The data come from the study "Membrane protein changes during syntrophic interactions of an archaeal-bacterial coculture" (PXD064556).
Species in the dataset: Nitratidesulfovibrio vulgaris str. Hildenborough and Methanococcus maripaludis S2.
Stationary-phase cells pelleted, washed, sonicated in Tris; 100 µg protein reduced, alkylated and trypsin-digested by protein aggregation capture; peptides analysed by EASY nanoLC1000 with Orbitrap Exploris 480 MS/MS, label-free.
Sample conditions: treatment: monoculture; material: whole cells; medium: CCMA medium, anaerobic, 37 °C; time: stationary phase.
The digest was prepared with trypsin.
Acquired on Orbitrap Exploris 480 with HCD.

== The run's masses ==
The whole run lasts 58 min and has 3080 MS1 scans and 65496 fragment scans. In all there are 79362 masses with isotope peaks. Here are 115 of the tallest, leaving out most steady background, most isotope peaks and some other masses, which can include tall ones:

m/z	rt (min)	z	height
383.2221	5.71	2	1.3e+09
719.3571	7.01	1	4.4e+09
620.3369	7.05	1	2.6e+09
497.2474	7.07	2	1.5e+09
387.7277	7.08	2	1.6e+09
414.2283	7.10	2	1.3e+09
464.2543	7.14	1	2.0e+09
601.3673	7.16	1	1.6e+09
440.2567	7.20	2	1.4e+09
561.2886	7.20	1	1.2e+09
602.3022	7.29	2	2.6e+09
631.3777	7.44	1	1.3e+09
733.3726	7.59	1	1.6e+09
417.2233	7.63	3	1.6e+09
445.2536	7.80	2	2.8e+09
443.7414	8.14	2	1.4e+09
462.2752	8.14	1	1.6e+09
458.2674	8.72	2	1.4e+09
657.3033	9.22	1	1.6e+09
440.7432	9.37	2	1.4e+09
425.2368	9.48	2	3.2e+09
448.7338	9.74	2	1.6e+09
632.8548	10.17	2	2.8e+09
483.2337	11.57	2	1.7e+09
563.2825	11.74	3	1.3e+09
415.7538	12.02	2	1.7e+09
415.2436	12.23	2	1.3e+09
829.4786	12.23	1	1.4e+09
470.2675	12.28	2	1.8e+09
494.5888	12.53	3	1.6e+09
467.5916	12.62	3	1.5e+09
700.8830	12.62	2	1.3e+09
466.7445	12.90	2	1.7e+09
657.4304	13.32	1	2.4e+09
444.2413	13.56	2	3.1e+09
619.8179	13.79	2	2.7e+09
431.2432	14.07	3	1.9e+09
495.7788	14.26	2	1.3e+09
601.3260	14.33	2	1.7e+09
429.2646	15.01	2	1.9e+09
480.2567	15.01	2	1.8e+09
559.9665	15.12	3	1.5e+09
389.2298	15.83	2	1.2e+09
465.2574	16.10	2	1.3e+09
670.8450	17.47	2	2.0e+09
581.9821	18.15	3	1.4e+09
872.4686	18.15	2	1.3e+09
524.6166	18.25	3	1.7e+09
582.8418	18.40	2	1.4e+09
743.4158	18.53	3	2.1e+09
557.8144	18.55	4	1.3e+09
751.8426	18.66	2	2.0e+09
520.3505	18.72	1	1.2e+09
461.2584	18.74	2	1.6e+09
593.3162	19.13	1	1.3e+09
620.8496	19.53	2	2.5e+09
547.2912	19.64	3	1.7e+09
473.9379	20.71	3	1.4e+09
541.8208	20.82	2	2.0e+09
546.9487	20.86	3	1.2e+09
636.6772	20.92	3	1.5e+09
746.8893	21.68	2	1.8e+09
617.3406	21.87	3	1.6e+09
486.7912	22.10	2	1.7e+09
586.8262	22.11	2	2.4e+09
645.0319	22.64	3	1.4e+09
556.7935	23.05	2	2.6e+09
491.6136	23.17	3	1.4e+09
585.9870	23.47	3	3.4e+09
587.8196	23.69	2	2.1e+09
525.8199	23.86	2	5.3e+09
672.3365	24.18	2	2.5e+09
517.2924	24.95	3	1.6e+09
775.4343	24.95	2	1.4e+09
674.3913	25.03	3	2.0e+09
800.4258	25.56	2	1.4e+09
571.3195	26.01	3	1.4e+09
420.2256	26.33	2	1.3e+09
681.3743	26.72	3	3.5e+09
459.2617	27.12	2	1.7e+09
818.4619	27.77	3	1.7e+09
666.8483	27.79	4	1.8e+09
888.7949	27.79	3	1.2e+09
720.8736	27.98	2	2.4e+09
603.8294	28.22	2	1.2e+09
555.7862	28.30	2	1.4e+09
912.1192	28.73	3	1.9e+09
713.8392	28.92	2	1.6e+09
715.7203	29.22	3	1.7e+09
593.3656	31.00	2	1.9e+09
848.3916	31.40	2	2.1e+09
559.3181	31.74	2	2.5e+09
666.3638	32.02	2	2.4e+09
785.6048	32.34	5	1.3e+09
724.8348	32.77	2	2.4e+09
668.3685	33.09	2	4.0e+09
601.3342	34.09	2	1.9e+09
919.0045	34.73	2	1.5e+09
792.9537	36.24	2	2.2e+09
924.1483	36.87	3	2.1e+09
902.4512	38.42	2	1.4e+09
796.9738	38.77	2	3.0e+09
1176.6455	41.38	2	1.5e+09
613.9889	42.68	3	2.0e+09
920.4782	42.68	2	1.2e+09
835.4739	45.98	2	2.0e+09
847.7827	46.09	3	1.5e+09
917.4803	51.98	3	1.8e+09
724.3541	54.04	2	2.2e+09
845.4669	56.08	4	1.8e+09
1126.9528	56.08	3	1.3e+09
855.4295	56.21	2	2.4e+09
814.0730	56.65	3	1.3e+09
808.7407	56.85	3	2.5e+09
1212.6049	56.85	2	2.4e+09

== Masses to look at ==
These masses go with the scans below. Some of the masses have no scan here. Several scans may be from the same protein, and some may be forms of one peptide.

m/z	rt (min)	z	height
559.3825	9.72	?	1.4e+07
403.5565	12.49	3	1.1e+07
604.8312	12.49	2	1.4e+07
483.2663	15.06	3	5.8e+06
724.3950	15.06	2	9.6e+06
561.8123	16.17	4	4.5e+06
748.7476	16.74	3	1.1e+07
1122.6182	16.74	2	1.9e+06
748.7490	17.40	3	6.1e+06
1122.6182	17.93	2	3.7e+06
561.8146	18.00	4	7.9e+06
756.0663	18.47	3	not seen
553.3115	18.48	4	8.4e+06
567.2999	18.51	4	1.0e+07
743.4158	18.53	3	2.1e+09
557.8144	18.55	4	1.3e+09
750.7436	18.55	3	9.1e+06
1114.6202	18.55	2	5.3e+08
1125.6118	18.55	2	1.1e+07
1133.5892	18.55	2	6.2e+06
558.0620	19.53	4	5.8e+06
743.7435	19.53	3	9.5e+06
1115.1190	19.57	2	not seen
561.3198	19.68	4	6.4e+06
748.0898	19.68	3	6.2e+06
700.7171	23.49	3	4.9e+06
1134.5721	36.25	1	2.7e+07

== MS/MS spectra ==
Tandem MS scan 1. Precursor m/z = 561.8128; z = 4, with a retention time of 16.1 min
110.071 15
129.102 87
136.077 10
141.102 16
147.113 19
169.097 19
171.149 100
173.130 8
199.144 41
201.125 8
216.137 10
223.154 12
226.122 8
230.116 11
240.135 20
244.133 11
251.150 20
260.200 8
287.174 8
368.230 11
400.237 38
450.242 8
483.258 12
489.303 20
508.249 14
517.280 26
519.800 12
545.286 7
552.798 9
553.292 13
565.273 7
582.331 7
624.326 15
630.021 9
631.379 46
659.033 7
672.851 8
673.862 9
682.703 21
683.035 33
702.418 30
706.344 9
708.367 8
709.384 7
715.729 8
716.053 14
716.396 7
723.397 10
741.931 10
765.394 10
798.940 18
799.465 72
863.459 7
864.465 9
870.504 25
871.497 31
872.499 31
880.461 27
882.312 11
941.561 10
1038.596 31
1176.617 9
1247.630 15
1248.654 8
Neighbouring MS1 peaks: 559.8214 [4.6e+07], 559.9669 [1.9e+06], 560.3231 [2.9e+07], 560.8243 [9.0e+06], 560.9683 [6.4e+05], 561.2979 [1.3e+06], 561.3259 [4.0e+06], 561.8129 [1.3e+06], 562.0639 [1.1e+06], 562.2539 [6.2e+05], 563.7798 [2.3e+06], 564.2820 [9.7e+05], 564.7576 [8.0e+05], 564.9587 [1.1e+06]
Peak annotations: no ion series assigned
Putative peptide: no reliable match

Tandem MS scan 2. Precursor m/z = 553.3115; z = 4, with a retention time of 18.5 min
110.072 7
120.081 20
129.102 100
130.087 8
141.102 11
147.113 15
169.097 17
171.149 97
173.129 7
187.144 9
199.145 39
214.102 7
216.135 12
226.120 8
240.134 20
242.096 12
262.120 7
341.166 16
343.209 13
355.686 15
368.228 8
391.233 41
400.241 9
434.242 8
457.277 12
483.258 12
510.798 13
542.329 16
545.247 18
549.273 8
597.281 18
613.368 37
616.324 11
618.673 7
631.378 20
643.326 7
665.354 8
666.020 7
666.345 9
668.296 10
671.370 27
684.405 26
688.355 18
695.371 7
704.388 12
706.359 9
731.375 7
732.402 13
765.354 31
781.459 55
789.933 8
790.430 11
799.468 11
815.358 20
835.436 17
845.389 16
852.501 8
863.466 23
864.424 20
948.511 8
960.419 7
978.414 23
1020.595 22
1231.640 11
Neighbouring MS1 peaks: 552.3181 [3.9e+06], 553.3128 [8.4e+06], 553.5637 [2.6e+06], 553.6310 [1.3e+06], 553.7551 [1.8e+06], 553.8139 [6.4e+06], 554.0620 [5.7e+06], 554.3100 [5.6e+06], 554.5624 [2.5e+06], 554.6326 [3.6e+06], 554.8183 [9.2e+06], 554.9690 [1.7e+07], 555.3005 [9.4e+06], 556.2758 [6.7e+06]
Peak annotations: no ion series assigned
Putative peptide: unknown

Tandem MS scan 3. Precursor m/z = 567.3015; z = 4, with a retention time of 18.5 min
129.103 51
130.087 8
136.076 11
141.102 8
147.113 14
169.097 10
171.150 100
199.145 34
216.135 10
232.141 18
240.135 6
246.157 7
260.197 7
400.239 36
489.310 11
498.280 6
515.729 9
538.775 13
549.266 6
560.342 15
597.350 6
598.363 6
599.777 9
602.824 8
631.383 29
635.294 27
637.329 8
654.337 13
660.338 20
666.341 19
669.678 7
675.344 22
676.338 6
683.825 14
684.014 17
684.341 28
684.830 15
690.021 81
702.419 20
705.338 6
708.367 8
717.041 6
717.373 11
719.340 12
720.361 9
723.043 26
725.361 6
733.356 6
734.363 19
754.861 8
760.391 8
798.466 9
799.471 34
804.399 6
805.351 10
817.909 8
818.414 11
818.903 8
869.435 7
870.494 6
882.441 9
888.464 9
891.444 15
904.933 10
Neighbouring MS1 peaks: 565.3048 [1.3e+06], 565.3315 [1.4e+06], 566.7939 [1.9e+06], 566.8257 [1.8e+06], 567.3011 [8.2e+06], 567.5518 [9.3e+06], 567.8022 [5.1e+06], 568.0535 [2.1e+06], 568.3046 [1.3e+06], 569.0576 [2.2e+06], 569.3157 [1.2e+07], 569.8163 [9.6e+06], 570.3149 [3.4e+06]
Peak annotations: no ion series assigned
Putative peptide: not identified

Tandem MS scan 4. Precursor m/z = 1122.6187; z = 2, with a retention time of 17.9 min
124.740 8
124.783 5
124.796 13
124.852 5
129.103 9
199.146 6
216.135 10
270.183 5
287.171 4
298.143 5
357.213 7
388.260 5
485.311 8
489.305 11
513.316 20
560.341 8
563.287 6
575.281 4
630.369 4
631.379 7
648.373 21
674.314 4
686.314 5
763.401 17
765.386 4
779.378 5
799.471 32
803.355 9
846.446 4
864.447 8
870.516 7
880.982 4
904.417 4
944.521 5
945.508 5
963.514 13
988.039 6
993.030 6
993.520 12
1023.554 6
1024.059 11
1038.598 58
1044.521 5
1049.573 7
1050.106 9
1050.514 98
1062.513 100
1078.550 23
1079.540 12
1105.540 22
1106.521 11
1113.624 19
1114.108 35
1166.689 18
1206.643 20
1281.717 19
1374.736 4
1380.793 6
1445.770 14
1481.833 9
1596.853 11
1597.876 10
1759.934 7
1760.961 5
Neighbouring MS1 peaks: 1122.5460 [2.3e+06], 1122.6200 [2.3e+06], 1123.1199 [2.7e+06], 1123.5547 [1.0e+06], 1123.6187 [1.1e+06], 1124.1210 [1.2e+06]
Peak annotations: no ion series assigned
Putative peptide: unidentified

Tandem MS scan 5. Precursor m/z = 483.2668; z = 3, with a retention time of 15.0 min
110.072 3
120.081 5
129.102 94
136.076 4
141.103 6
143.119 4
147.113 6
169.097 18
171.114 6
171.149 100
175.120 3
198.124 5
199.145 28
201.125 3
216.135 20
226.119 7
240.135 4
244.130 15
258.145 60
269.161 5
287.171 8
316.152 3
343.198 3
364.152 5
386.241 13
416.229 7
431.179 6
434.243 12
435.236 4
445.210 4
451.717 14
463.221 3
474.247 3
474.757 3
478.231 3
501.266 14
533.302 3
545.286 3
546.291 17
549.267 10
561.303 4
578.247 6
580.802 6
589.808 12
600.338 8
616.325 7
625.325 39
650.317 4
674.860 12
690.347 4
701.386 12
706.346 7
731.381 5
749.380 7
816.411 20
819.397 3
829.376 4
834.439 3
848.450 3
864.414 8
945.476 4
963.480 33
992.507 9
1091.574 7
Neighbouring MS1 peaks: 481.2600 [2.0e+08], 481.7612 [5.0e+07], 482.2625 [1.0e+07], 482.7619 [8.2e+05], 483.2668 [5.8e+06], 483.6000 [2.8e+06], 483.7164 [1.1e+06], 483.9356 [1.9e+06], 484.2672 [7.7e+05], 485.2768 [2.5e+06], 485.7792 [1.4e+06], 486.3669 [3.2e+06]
Peak annotations: 120.08 = imm. F, 141.10 = PA-28 internal, 143.12 = VA-28 internal, 169.10 = PA internal, 171.11 = VA internal, 171.15 = a2, 198.12 = SK-18 internal, 199.15 = b2, 201.13 = TV internal, 216.14 = SK internal, 240.14 = y3-18, 244.13 = DK internal, 258.15 = y3, 269.16 = ASK-18 internal, 287.17 = ASK internal, 316.15 = DTV internal, 343.20 = VDK internal, 364.15 = FDT internal, 386.24 = y4, 431.18 = DTVD internal, 434.24 = ASKF internal, 463.22 = FDTV internal, 478.23 = SKFD internal, 501.27 = y5, 546.29 = y10(2+), 580.80 = y11-18(2+), 589.81 = y11(2+), 600.34 = y6, 616.33 = y12-18(2+), 625.33 = y12(2+), 674.86 = y13(2+), 701.39 = y7, 816.41 = y8, 848.45 = b8, 945.48 = y9-18, 963.48 = y9, 1091.57 = y10
Putative peptide: VVASKFDTVDKPAA - 99%

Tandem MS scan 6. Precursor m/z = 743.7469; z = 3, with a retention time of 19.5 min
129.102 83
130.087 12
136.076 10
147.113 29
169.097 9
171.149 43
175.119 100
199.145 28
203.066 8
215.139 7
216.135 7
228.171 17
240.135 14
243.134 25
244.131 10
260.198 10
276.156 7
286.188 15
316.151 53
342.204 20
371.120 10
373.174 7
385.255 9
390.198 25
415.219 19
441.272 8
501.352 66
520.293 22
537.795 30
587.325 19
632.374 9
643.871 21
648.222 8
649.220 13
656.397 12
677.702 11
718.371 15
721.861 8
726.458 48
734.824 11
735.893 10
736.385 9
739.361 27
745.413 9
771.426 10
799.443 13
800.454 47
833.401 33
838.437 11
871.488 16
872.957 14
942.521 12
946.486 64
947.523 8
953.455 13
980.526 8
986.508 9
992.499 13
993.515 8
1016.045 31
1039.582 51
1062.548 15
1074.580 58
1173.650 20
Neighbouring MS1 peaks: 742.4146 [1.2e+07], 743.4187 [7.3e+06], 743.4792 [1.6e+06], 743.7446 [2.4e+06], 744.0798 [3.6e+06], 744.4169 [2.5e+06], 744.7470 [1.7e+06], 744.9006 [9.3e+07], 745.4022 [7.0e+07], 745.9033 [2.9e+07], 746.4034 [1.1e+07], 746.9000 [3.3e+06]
Against scan 5, this peptide measures about 781.44 Da heavier. The peaks in common include that scan's b2. Shifted by that mass, divided by the ion's charge: that scan's y3 to 1039.58 (y11 here), y11(2+) to 980.53 (y19(2+) here), y12(2+) to 1016.05 (y20(2+) here).
Peak annotations: 129.10 = y1-18, 130.09 = y1-17, 147.11 = y1, 171.15 = a2, 199.15 = b2, 240.14 = PAA internal, 244.13 = AAT internal, 260.20 = y2, 316.15 = DTV internal, 373.17 = AATQ[+0.9840] internal, 415.22 = ATQ[+0.9840]L internal, 520.29 = y11(2+), 632.37 = b6, 677.70 = y20(3+), 799.44 = b16(2+), 800.45 = y8, 871.49 = y9, 872.96 = y17(2+), 942.52 = y10, 947.52 = b9, 980.53 = y19(2+), 1016.05 = y20(2+), 1039.58 = y11, 1062.55 = b10
Putative peptide: VVASKFDTVDKPAAPAAATQ[+0.9840]LK - 90%

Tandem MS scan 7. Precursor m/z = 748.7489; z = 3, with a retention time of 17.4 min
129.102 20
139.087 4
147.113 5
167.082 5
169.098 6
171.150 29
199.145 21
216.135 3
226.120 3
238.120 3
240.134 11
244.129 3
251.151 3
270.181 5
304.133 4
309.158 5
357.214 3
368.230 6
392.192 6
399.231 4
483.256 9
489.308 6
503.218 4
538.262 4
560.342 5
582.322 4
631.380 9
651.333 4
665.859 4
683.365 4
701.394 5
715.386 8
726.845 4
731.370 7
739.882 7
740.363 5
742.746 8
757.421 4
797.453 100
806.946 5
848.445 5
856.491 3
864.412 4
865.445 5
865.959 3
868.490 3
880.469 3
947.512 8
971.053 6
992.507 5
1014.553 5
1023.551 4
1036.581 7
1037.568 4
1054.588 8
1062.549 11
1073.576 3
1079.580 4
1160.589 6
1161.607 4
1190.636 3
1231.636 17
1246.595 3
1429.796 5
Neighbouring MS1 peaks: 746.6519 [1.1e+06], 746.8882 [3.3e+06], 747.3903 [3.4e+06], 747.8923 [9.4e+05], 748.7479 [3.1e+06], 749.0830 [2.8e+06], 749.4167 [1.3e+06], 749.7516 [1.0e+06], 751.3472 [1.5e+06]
Compared with scan 6, this peptide measures about 15.01 Da heavier. The peaks in common include that scan's b2, b9, b10 and y1. Moved by the same mass, divided by the ion's charge: scan 6's y11 to 1054.59, y17(2+) to 880.47, y20(2+) to 1023.55.
Peak annotations: 129.10 = y1-18, 147.11 = y1, 169.10 = PA internal, 171.15 = a2, 199.15 = b2, 216.14 = SK internal, 240.13 = PAA internal, 244.13 = DK internal, 270.18 = b3, 357.21 = b4, 368.23 = KPAA internal, 399.23 = y8-18(2+), 489.31 = y4, 560.34 = y5, 631.38 = y6, 715.39 = b14(2+), 742.75 = precursor-18(3+), 797.45 = y8-18, 806.95 = y16(2+), 848.45 = b8, 868.49 = y9-18, 880.47 = y17(2+), 947.51 = b9, 1014.55 = y20-18(2+), 1023.55 = y20(2+), 1036.58 = y11-18, 1037.57 = y11-17, 1054.59 = y11, 1062.55 = b10, 1190.64 = b11, 1429.80 = b14
Putative peptide: VVASKFDTVDKPAAP[+15.9949]AAATQLK - 70%

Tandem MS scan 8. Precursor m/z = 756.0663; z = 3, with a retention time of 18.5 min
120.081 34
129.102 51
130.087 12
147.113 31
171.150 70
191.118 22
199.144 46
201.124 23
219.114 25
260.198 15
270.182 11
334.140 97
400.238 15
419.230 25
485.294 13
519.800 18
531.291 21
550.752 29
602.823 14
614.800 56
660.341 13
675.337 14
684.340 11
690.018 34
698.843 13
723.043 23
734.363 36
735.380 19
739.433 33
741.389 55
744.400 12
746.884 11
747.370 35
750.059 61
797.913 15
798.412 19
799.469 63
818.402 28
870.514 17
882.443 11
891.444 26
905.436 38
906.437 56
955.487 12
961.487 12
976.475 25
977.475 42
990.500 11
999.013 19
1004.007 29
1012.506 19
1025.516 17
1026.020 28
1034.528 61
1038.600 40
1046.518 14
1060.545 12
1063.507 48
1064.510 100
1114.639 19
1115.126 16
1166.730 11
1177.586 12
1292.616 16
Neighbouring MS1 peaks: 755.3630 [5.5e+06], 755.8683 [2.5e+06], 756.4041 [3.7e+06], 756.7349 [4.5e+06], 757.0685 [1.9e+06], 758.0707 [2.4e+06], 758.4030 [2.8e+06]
Relative to scan 6, the neutral mass is about 36.96 Da heavier. The peaks in common include that scan's b2, y1 and y2. Shifted by that mass, divided by the ion's charge: that scan's y17(2+) to 891.44, y19(2+) to 999.01, y20(2+) to 1034.53, y20(3+) to 690.02.
Peak annotations: 120.08 = imm. F, 129.10 = y1-18, 130.09 = y1-17, 147.11 = y1, 171.15 = a2, 199.14 = b2, 201.12 = TV internal, 260.20 = y2, 270.18 = b3, 400.24 = y8(2+), 519.80 = y11(2+), 550.75 = b10(2+), 614.80 = b11(2+), 660.34 = y13(2+), 690.02 = y20(3+), 698.84 = b13(2+), 723.04 = y21(3+), 734.36 = b14(2+), 750.06 = precursor-18(3+), 799.47 = y8, 818.40 = b16(2+), 870.51 = y9, 882.44 = y17-18(2+), 891.44 = y17(2+), 955.49 = y18(2+), 990.50 = y19-17(2+), 999.01 = y19(2+), 1004.01 = b20(2+), 1025.52 = y20-18(2+), 1026.02 = y20-17(2+), 1034.53 = y20(2+), 1038.60 = y11, 1060.55 = b21(2+)
Putative peptide: VVASKFDTVDKPAAPAAATQLK + a calcium ion in place of two protons (+37.947 Da) (site open) - 90%

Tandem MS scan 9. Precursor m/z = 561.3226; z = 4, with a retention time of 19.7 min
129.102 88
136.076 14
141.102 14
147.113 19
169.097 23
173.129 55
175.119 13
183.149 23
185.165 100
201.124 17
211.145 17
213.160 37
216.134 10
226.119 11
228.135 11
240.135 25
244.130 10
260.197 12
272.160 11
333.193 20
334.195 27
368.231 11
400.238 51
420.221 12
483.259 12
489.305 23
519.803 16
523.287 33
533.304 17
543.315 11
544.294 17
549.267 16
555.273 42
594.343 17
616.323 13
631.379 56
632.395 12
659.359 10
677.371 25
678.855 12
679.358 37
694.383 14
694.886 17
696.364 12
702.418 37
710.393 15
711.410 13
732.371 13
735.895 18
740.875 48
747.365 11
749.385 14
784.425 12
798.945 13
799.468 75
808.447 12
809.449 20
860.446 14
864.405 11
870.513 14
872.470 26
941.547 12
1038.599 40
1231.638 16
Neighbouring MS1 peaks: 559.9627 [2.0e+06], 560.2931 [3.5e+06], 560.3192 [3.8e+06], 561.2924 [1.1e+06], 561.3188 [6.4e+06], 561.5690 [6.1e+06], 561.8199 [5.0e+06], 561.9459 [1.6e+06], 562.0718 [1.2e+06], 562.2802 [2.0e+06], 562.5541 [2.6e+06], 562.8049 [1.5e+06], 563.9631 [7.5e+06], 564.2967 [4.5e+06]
Peak annotations: no ion series assigned
Putative peptide: no confident match

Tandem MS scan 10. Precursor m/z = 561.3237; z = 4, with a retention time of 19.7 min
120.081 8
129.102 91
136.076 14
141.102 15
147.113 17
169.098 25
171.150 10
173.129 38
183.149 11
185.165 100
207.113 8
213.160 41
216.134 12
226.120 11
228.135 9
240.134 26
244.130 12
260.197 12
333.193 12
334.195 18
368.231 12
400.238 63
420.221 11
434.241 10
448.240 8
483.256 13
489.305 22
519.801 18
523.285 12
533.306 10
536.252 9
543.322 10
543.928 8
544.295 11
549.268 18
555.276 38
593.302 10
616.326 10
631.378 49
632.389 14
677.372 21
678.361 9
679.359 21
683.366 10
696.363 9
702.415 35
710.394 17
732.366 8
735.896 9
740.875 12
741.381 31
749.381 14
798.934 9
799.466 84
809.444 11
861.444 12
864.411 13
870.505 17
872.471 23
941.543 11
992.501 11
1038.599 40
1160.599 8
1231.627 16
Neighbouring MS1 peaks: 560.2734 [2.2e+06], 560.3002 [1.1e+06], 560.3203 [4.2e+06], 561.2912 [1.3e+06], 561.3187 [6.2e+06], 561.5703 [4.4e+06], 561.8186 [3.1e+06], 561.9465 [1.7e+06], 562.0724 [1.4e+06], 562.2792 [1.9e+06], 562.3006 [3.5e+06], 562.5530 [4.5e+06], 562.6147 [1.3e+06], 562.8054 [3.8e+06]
Peak annotations: no ion series assigned
Putative peptide: unknown

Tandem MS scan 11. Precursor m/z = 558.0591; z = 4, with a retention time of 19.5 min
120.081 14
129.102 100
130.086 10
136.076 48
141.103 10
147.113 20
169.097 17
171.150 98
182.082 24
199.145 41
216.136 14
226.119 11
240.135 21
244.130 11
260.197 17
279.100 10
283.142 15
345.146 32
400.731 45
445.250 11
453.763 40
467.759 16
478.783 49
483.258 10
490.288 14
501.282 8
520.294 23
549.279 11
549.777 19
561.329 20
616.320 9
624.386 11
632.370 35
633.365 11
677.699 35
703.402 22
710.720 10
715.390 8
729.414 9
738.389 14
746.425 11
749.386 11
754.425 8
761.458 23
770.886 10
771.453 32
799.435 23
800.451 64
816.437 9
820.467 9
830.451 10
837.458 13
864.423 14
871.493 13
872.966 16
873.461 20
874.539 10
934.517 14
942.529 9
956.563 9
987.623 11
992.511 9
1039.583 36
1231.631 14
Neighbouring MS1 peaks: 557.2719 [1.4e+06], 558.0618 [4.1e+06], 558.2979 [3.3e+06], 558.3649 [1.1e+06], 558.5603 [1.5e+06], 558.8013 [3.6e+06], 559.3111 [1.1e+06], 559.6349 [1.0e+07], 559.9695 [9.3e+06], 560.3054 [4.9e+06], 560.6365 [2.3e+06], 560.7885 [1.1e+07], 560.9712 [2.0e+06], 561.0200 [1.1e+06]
Same neutral mass as scan 6, in a different charge state and at about the same time. The peaks in common include that scan's y2, y8, y9, y10, y11, y11(2+), y17(2+) and y20(3+).
Peak annotations: 120.08 = imm. F, 129.10 = y1-18, 130.09 = y1-17, 141.10 = PA-28 internal, 147.11 = y1, 169.10 = PA internal, 171.15 = a2, 199.15 = b2, 216.14 = SK internal, 240.14 = PAA internal, 244.13 = DK internal, 260.20 = y2, 400.73 = y8(2+), 490.29 = y4, 520.29 = y11(2+), 561.33 = y5, 677.70 = y20(3+), 703.40 = y7, 710.72 = y21(3+), 715.39 = b14(2+), 799.44 = b16(2+), 800.45 = y8, 830.45 = b8-18, 871.49 = y9, 872.97 = y17(2+), 873.46 = y17(2+)+i, 942.53 = y10, 1039.58 = y11
Putative peptide: VVASKFDTVDKPAAPAAATQ[+0.9840]LK - 98%

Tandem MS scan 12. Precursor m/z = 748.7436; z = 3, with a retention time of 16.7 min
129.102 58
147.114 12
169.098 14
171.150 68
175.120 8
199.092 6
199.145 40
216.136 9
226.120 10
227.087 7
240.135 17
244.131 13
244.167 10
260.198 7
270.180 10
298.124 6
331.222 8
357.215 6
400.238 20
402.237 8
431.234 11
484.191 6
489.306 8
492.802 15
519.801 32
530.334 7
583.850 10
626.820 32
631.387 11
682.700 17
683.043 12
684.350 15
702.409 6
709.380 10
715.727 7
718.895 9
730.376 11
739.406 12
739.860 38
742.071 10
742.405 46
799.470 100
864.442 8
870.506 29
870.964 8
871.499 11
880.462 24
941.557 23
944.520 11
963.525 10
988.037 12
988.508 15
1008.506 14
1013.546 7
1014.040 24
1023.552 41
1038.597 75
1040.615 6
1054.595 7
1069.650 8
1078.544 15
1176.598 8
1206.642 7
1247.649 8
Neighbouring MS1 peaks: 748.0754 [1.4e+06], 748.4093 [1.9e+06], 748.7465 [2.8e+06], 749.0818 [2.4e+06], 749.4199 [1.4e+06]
Peak annotations: no ion series assigned
Putative peptide: no confident match

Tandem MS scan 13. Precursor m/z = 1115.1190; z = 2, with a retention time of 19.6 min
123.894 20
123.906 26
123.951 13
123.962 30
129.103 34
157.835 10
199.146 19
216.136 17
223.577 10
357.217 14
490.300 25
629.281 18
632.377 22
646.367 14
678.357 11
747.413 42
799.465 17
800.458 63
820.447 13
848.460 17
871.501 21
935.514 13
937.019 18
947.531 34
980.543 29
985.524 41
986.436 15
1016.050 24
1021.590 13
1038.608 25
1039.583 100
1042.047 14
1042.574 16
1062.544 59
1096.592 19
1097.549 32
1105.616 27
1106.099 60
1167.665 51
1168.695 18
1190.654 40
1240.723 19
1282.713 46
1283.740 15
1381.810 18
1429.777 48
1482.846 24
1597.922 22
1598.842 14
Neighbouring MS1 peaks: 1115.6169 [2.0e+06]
Same neutral mass as scan 6, at another charge and at about the same time. Shared peaks include scan 6's b6, b9, b10, y8, y9, y11, y19(2+) and y20(2+).
Peak annotations: 129.10 = y1-18, 199.15 = b2, 216.14 = SK internal, 357.22 = b4, 490.30 = y4, 632.38 = b6, 747.41 = b7, 800.46 = y8, 848.46 = b8, 871.50 = y9, 937.02 = y18(2+), 947.53 = b9, 980.54 = y19(2+), 985.52 = b20(2+), 1016.05 = y20(2+), 1021.59 = y11-18, 1039.58 = y11, 1042.05 = b21(2+), 1062.54 = b10, 1106.10 = precursor-18(2+), 1167.67 = y12, 1190.65 = b11, 1282.71 = y13, 1429.78 = b14, 1482.85 = y15
Putative peptide: VVASKFDTVDKPAAPAAATQ[+0.9840]LK - 95%

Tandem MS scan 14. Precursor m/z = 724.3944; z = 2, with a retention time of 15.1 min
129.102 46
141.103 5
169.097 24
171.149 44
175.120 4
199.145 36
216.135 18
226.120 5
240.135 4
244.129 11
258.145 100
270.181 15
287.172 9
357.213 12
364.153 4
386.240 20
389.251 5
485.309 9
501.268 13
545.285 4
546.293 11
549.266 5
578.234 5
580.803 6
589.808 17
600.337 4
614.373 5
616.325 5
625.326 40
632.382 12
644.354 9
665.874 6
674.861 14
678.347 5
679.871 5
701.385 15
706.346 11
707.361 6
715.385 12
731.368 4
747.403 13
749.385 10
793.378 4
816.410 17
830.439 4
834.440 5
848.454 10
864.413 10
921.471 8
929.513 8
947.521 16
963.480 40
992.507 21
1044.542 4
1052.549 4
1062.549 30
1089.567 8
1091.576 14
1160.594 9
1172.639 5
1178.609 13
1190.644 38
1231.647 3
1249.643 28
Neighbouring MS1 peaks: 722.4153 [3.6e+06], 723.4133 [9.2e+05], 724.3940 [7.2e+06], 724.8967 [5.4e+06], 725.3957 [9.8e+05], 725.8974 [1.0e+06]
Same neutral mass as scan 5, at another charge and at about the same time. Shared peaks include scan 5's y7, y8, y9, y10, y10(2+), y11(2+), y12(2+) and y13(2+).
Peak annotations: 141.10 = PA-28 internal, 169.10 = PA internal, 171.15 = a2, 199.15 = b2, 216.14 = SK internal, 240.14 = y3-18, 244.13 = DK internal, 258.15 = y3, 270.18 = b3, 287.17 = ASK internal, 357.21 = b4, 364.15 = FDT internal, 386.24 = y4, 485.31 = b5, 501.27 = y5, 546.29 = y10(2+), 580.80 = y11-18(2+), 589.81 = y11(2+), 600.34 = y6, 614.37 = b6-18, 616.33 = y12-18(2+), 625.33 = y12(2+), 632.38 = b6, 644.35 = b12(2+), 674.86 = y13(2+), 679.87 = b13(2+), 701.39 = y7, 715.39 = precursor-18(2+), 747.40 = b7, 816.41 = y8, 830.44 = b8-18, 848.45 = b8, 929.51 = b9-18, 947.52 = b9, 963.48 = y9, 1044.54 = b10-18, 1062.55 = b10, 1091.58 = y10, 1160.59 = y11-18, 1172.64 = b11-18, 1178.61 = y11, 1190.64 = b11, 1249.64 = y12
Putative peptide: VVASKFDTVDKPAA - 99%

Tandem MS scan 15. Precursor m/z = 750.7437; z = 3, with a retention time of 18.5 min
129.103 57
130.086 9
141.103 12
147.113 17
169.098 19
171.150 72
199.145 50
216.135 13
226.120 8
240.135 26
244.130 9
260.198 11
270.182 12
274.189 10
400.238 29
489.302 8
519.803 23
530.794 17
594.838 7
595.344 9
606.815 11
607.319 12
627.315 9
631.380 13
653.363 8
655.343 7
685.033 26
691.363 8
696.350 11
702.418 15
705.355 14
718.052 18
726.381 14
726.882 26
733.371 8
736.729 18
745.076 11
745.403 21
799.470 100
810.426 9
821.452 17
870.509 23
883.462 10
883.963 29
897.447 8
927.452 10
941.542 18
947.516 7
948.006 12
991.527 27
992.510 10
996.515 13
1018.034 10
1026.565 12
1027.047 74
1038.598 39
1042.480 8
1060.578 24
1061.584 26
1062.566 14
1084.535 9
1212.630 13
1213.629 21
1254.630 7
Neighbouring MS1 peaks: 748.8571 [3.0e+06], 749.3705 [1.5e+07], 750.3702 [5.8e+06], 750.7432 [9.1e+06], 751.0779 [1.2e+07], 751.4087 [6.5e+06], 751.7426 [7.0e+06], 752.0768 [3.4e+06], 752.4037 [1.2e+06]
Against scan 8, this peptide measures about 15.97 Da lighter. The peaks in common include that scan's b3, y1, y2, y8, y8(2+), y9, y11 and y11(2+). Moved by the same mass, divided by the ion's charge: that scan's b11(2+) to 606.82, b14(2+) to 726.38, b16(2+) to 810.43, y17(2+) to 883.46.
Peak annotations: 129.10 = y1-18, 130.09 = y1-17, 141.10 = PA-28 internal, 147.11 = y1, 169.10 = PA internal, 171.15 = a2, 199.15 = b2, 216.14 = SK internal, 226.12 = AAT-18 internal, 240.14 = PAA internal, 244.13 = AAT internal, 260.20 = y2, 270.18 = b3, 400.24 = y8(2+), 489.30 = y4, 519.80 = y11(2+), 606.82 = b11(2+), 607.32 = b11(2+)+i, 631.38 = y6, 655.34 = b12(2+), 702.42 = y7, 726.38 = b14(2+), 745.08 = precursor-17(3+), 799.47 = y8, 810.43 = b16(2+), 870.51 = y9, 883.46 = y17(2+), 941.54 = y10, 947.52 = b9, 1018.03 = y20-17(2+), 1038.60 = y11, 1084.54 = b10, 1212.63 = b11
Putative peptide: VVASKFDTVDKPAAPAAATQLK with a sodium ion in place of a proton (+21.982 Da); the site is not settled - 90%

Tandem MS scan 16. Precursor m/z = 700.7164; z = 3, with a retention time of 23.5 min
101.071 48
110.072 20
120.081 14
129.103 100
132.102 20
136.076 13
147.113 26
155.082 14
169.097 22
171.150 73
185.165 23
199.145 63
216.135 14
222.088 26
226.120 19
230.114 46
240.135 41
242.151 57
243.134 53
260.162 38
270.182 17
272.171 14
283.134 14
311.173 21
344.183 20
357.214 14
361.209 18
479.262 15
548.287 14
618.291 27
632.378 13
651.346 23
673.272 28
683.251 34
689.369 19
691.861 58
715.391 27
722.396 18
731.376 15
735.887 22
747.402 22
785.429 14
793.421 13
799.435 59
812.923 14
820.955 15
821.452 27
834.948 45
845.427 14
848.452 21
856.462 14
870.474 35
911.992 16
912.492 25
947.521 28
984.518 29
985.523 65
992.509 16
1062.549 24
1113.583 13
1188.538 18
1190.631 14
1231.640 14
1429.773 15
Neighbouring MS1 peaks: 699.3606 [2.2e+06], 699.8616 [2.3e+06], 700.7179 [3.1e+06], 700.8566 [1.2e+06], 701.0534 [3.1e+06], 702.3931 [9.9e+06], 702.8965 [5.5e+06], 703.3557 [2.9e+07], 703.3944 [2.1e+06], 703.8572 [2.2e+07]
Relative to scan 14, the neutral mass is about 652.35 Da heavier. Recurring here: that scan's b2, b3, b4, b6, b7, b8, b9 and b10.
Peak annotations: 101.07 = imm. Q, 120.08 = imm. F, 132.10 = y1, 171.15 = a2, 199.15 = b2, 240.14 = PAA internal, 242.15 = y2-18, 243.13 = y2-17, 260.16 = y2, 270.18 = b3, 311.17 = AAPA internal, 344.18 = y3-17, 357.21 = b4, 361.21 = y3, 479.26 = PAAPAA internal, 632.38 = b6, 715.39 = b14(2+), 747.40 = b7, 799.44 = b16(2+), 834.95 = b17(2+), 848.45 = b8, 870.47 = b18(2+), 911.99 = b19-18(2+), 912.49 = b19-18(2+)+i, 947.52 = b9, 1062.55 = b10, 1429.77 = b14
Putative peptide: VVASKFDTVDKPAAPAAATQL - 99%

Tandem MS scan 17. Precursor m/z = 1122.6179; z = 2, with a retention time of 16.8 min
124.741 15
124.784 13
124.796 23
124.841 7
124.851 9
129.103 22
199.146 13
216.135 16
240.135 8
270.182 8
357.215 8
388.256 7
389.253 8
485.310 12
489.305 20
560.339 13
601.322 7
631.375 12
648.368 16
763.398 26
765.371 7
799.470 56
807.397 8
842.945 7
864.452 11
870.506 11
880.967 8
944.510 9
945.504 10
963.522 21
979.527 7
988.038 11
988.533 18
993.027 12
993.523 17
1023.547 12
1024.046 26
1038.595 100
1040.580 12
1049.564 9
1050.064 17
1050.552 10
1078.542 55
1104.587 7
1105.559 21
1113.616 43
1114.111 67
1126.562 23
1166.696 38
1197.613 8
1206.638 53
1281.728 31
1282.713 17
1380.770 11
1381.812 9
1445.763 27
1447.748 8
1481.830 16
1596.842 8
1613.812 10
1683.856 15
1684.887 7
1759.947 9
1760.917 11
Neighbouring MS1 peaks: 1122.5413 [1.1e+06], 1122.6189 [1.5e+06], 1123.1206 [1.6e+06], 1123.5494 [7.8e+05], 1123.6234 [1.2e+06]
Peak annotations: no ion series assigned
Putative peptide: unassigned

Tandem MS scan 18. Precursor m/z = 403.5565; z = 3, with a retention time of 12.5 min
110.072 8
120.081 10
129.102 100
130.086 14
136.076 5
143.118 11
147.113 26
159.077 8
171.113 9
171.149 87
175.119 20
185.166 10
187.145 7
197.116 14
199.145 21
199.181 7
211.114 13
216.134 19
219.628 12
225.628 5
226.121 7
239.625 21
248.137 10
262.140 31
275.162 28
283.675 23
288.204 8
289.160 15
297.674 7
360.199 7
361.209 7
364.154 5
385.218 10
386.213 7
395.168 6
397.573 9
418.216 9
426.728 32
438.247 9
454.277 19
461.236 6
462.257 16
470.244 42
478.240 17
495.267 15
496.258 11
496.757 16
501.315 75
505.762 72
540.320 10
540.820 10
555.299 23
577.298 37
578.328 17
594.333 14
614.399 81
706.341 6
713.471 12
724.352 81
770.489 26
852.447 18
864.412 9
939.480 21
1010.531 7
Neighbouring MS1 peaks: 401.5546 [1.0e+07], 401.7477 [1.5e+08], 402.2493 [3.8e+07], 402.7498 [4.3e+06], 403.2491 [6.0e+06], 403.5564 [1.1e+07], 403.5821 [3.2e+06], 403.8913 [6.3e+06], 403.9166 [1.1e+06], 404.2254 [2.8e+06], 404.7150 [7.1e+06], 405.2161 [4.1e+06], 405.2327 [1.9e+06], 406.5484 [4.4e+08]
Against scan 14, this peptide measures about 239.13 Da lighter. Recurring here: that scan's b2. Moved by the same mass: scan 14's y4 to 147.11 (y1 here), y5 to 262.14 (y2 here), y6 to 361.21 (y3 here), y7 to 462.26 (y4 here), y9 to 724.35 (y6 here).
Peak annotations: 120.08 = imm. F, 129.10 = y1-18, 130.09 = y1-17, 143.12 = VA-28 internal, 147.11 = y1, 159.08 = AS internal, 171.11 = VA internal, 171.15 = a2, 199.15 = b2, 216.13 = SK internal, 262.14 = y2, 361.21 = y3, 364.15 = FDT internal, 418.22 = y7-17(2+), 426.73 = y7(2+), 461.24 = y8-18(2+), 462.26 = y4, 470.24 = y8(2+), 496.76 = y9-18(2+), 505.76 = y9(2+), 555.30 = y10(2+), 706.34 = y6-18, 724.35 = y6, 852.45 = y7, 939.48 = y8
Putative peptide: VVASKFDTVDK - 99%

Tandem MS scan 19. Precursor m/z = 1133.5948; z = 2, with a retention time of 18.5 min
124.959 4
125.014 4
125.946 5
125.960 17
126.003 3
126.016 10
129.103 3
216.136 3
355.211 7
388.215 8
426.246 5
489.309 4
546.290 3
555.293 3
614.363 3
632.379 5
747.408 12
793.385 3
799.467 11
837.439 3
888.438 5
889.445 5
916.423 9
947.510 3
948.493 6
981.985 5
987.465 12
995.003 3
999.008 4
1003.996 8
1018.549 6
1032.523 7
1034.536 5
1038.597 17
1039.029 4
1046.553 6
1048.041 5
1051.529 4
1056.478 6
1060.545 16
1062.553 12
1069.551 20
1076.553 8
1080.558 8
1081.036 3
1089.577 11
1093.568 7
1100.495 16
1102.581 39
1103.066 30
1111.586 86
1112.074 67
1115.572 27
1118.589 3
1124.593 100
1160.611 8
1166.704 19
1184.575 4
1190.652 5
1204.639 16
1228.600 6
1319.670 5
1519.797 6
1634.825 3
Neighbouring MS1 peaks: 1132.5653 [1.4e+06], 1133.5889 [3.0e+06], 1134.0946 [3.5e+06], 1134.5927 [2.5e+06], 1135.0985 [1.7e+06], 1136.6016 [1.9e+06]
The same neutral mass as scan 8, in a different charge state and at about the same time. The peaks in common include that scan's b20(2+), b21(2+), y8, y11, y19(2+) and y20(2+).
Peak annotations: 129.10 = y1-18, 489.31 = y4, 614.36 = b6-18, 632.38 = b6, 747.41 = b7, 799.47 = y8, 889.45 = b18(2+), 947.51 = b9, 995.00 = b20-18(2+), 999.01 = y19(2+), 1004.00 = b20(2+), 1034.54 = y20(2+), 1038.60 = y11, 1051.53 = b21-18(2+), 1060.55 = b21(2+), 1100.50 = b10, 1124.59 = precursor-18(2+), 1166.70 = y12, 1228.60 = b11, 1319.67 = y13, 1519.80 = y15, 1634.83 = y16
Putative peptide: VVASKFDTVDKPAAPAAATQLK and a calcium ion in place of two protons (+37.947 Da), position not fixed by the fragments - 90%

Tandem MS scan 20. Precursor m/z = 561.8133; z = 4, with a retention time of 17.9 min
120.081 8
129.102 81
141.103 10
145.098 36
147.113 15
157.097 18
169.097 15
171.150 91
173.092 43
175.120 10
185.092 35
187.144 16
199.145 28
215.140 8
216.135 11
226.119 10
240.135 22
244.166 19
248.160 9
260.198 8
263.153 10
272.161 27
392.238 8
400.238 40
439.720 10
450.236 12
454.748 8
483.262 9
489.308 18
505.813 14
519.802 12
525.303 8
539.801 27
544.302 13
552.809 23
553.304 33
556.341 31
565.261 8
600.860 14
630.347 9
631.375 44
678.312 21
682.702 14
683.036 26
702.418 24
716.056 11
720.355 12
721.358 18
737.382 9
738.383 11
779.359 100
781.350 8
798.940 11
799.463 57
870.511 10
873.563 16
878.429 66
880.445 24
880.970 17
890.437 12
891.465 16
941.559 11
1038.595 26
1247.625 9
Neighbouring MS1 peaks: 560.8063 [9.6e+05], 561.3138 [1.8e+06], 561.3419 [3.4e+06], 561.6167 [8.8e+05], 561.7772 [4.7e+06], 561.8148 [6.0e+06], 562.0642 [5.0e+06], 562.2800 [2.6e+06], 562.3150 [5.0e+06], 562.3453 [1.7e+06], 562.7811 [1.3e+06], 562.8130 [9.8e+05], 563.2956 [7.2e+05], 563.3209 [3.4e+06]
Peak annotations: no ion series assigned
Putative peptide: unidentified

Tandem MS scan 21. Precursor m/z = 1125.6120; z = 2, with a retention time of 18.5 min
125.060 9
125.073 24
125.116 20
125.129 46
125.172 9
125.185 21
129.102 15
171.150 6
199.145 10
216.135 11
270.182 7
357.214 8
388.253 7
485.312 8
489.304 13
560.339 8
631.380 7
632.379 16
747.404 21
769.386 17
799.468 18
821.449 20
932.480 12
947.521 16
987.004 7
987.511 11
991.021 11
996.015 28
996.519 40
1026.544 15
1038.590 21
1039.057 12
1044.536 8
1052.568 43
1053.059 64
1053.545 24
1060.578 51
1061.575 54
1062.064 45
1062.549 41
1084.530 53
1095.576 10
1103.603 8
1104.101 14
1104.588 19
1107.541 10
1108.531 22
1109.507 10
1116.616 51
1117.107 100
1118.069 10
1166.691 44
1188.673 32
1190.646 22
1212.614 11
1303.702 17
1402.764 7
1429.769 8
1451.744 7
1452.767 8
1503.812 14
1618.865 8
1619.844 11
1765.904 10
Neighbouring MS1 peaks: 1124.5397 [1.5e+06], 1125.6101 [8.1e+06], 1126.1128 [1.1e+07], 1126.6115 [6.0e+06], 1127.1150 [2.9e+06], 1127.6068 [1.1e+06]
Same neutral mass as scan 15, in a different charge state and at about the same time. The peaks in common include that scan's b3, b9, b10, b11, y4, y6, y8 and y11.
Peak annotations: 129.10 = y1-18, 171.15 = a2, 199.15 = b2, 216.14 = SK internal, 270.18 = b3, 357.21 = b4, 388.25 = y3, 485.31 = b5, 489.30 = y4, 560.34 = y5, 631.38 = y6, 632.38 = b6, 747.40 = b7, 799.47 = y8, 947.52 = b9, 987.00 = b20-18(2+), 987.51 = b20-17(2+), 991.02 = y19(2+), 996.02 = b20(2+), 996.52 = b20(2+)+i, 1026.54 = y20(2+), 1038.59 = y11, 1052.57 = b21(2+), 1084.53 = b10, 1116.62 = precursor-18(2+), 1117.11 = precursor-17(2+), 1166.69 = y12, 1212.61 = b11, 1303.70 = y13, 1402.76 = y14, 1451.74 = b14, 1503.81 = y15, 1618.87 = y16, 1619.84 = b16, 1765.90 = y17
Putative peptide: VVASKFDTVDKPAAPAAATQLK with a sodium ion in place of a proton (+21.982 Da) (unlocalised) - 90%

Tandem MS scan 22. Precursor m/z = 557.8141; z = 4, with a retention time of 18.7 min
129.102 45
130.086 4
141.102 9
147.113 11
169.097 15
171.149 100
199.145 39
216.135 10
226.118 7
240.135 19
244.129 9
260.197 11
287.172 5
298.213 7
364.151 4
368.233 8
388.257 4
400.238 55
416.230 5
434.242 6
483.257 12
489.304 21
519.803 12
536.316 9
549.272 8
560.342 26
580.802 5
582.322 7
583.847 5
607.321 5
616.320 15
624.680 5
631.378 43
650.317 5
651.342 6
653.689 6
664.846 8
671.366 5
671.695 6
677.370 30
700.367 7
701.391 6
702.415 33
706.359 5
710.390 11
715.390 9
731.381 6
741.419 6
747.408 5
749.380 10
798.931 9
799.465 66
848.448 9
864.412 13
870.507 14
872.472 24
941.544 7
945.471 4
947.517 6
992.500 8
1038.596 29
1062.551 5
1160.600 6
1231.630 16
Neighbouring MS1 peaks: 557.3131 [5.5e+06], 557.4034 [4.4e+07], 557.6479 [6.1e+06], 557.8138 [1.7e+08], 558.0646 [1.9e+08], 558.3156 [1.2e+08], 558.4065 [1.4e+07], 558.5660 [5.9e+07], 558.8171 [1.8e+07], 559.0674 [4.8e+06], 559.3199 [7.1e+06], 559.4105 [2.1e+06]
Compared with scan 11, the neutral mass is about 0.98 Da lighter. Recurring here: scan 11's b2, b14(2+), y1 and y2. Moved by the same mass, divided by the ion's charge: scan 11's y4 to 489.30, y5 to 560.34, y7 to 702.42, y8 to 799.47, y8(2+) to 400.24.
Peak annotations: 129.10 = y1-18, 130.09 = y1-17, 141.10 = PA-28 internal, 147.11 = y1, 169.10 = PA internal, 171.15 = a2, 199.15 = b2, 216.14 = SK internal, 240.14 = PAA internal, 244.13 = DK internal, 260.20 = y2, 287.17 = ASK internal, 364.15 = FDT internal, 368.23 = KPAA internal, 388.26 = y3, 400.24 = y8(2+), 434.24 = ASKF internal, 489.30 = y4, 519.80 = y11(2+), 560.34 = y5, 583.85 = y12(2+), 624.68 = y18(3+), 631.38 = y6, 653.69 = y19(3+), 671.37 = b13-17(2+), 677.37 = y20(3+), 702.42 = y7, 710.39 = y21(3+), 715.39 = b14(2+), 741.42 = y15(2+), 747.41 = b7, 798.93 = y16(2+), 799.47 = y8, 848.45 = b8, 870.51 = y9, 872.47 = y17(2+), 941.54 = y10, 947.52 = b9, 1038.60 = y11, 1062.55 = b10
Putative peptide: VVASKFDTVDKPAAPAAATQLK - 99%

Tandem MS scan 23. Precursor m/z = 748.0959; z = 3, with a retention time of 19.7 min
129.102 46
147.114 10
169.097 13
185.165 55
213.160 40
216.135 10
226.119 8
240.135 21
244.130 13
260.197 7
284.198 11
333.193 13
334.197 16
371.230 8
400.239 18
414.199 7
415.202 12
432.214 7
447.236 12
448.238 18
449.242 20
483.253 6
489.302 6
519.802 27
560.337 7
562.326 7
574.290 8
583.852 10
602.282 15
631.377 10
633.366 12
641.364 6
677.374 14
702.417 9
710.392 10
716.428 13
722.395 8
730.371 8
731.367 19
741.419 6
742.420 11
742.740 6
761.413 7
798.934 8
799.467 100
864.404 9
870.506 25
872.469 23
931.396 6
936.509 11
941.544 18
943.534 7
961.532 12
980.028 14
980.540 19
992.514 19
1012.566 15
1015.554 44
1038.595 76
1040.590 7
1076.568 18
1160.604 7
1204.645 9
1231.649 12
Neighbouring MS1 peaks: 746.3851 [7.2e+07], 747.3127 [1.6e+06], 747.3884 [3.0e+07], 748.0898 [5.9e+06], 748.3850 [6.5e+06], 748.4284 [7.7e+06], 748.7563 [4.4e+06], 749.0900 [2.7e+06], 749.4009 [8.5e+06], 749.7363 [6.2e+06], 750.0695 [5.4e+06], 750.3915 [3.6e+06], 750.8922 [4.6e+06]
Peak annotations: no ion series assigned
Putative peptide: no peptide assigned

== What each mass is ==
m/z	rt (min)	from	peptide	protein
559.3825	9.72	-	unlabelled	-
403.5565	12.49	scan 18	VVASKFDTVDK	slp
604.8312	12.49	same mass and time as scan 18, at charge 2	VVASKFDTVDK	slp
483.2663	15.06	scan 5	VVASKFDTVDKPAA	slp
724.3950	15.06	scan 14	VVASKFDTVDKPAA	slp
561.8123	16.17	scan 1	unlabelled	-
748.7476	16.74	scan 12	unlabelled	-
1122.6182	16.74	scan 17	unlabelled	-
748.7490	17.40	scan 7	VVASKFDTVDKPAAP[+15.9949]AAATQLK (uncertain)	slp, if the peptide is right
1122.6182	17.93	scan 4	unlabelled	-
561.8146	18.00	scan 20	unlabelled	-
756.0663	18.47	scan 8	VVASKFDTVDKPAAPAAATQLK, carrying a calcium ion in place of two protons (+37.947 Da) at an undetermined site	slp
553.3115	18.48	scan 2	unlabelled	-
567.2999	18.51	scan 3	unlabelled	-
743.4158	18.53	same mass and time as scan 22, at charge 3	VVASKFDTVDKPAAPAAATQLK	slp
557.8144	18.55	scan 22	VVASKFDTVDKPAAPAAATQLK	slp
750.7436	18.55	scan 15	VVASKFDTVDKPAAPAAATQLK, carrying a sodium ion in place of a proton (+21.982 Da) at an undetermined site	slp
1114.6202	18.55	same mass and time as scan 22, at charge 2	VVASKFDTVDKPAAPAAATQLK	slp
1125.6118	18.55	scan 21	VVASKFDTVDKPAAPAAATQLK plus a sodium ion in place of a proton (+21.982 Da), site not determined	slp
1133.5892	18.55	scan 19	VVASKFDTVDKPAAPAAATQLK with a calcium ion in place of two protons (+37.947 Da) (unlocalised)	slp
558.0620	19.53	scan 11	VVASKFDTVDKPAAPAAATQ[+0.9840]LK	slp
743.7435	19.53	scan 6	VVASKFDTVDKPAAPAAATQ[+0.9840]LK	slp
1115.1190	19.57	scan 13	VVASKFDTVDKPAAPAAATQ[+0.9840]LK	slp
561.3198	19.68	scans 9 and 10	unlabelled	-
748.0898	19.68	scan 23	unlabelled	-
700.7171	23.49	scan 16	VVASKFDTVDKPAAPAAATQL	slp
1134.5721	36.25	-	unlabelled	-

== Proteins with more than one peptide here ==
- Scans 5, 6, 8, 11, 13, 14, 15, 16, 18, 19, 21 and 22: 4 peptides of S-layer protein (slp, Q6M088). These scans cover residues 320-341 of its 575 residues. Scan 7 may belong here too.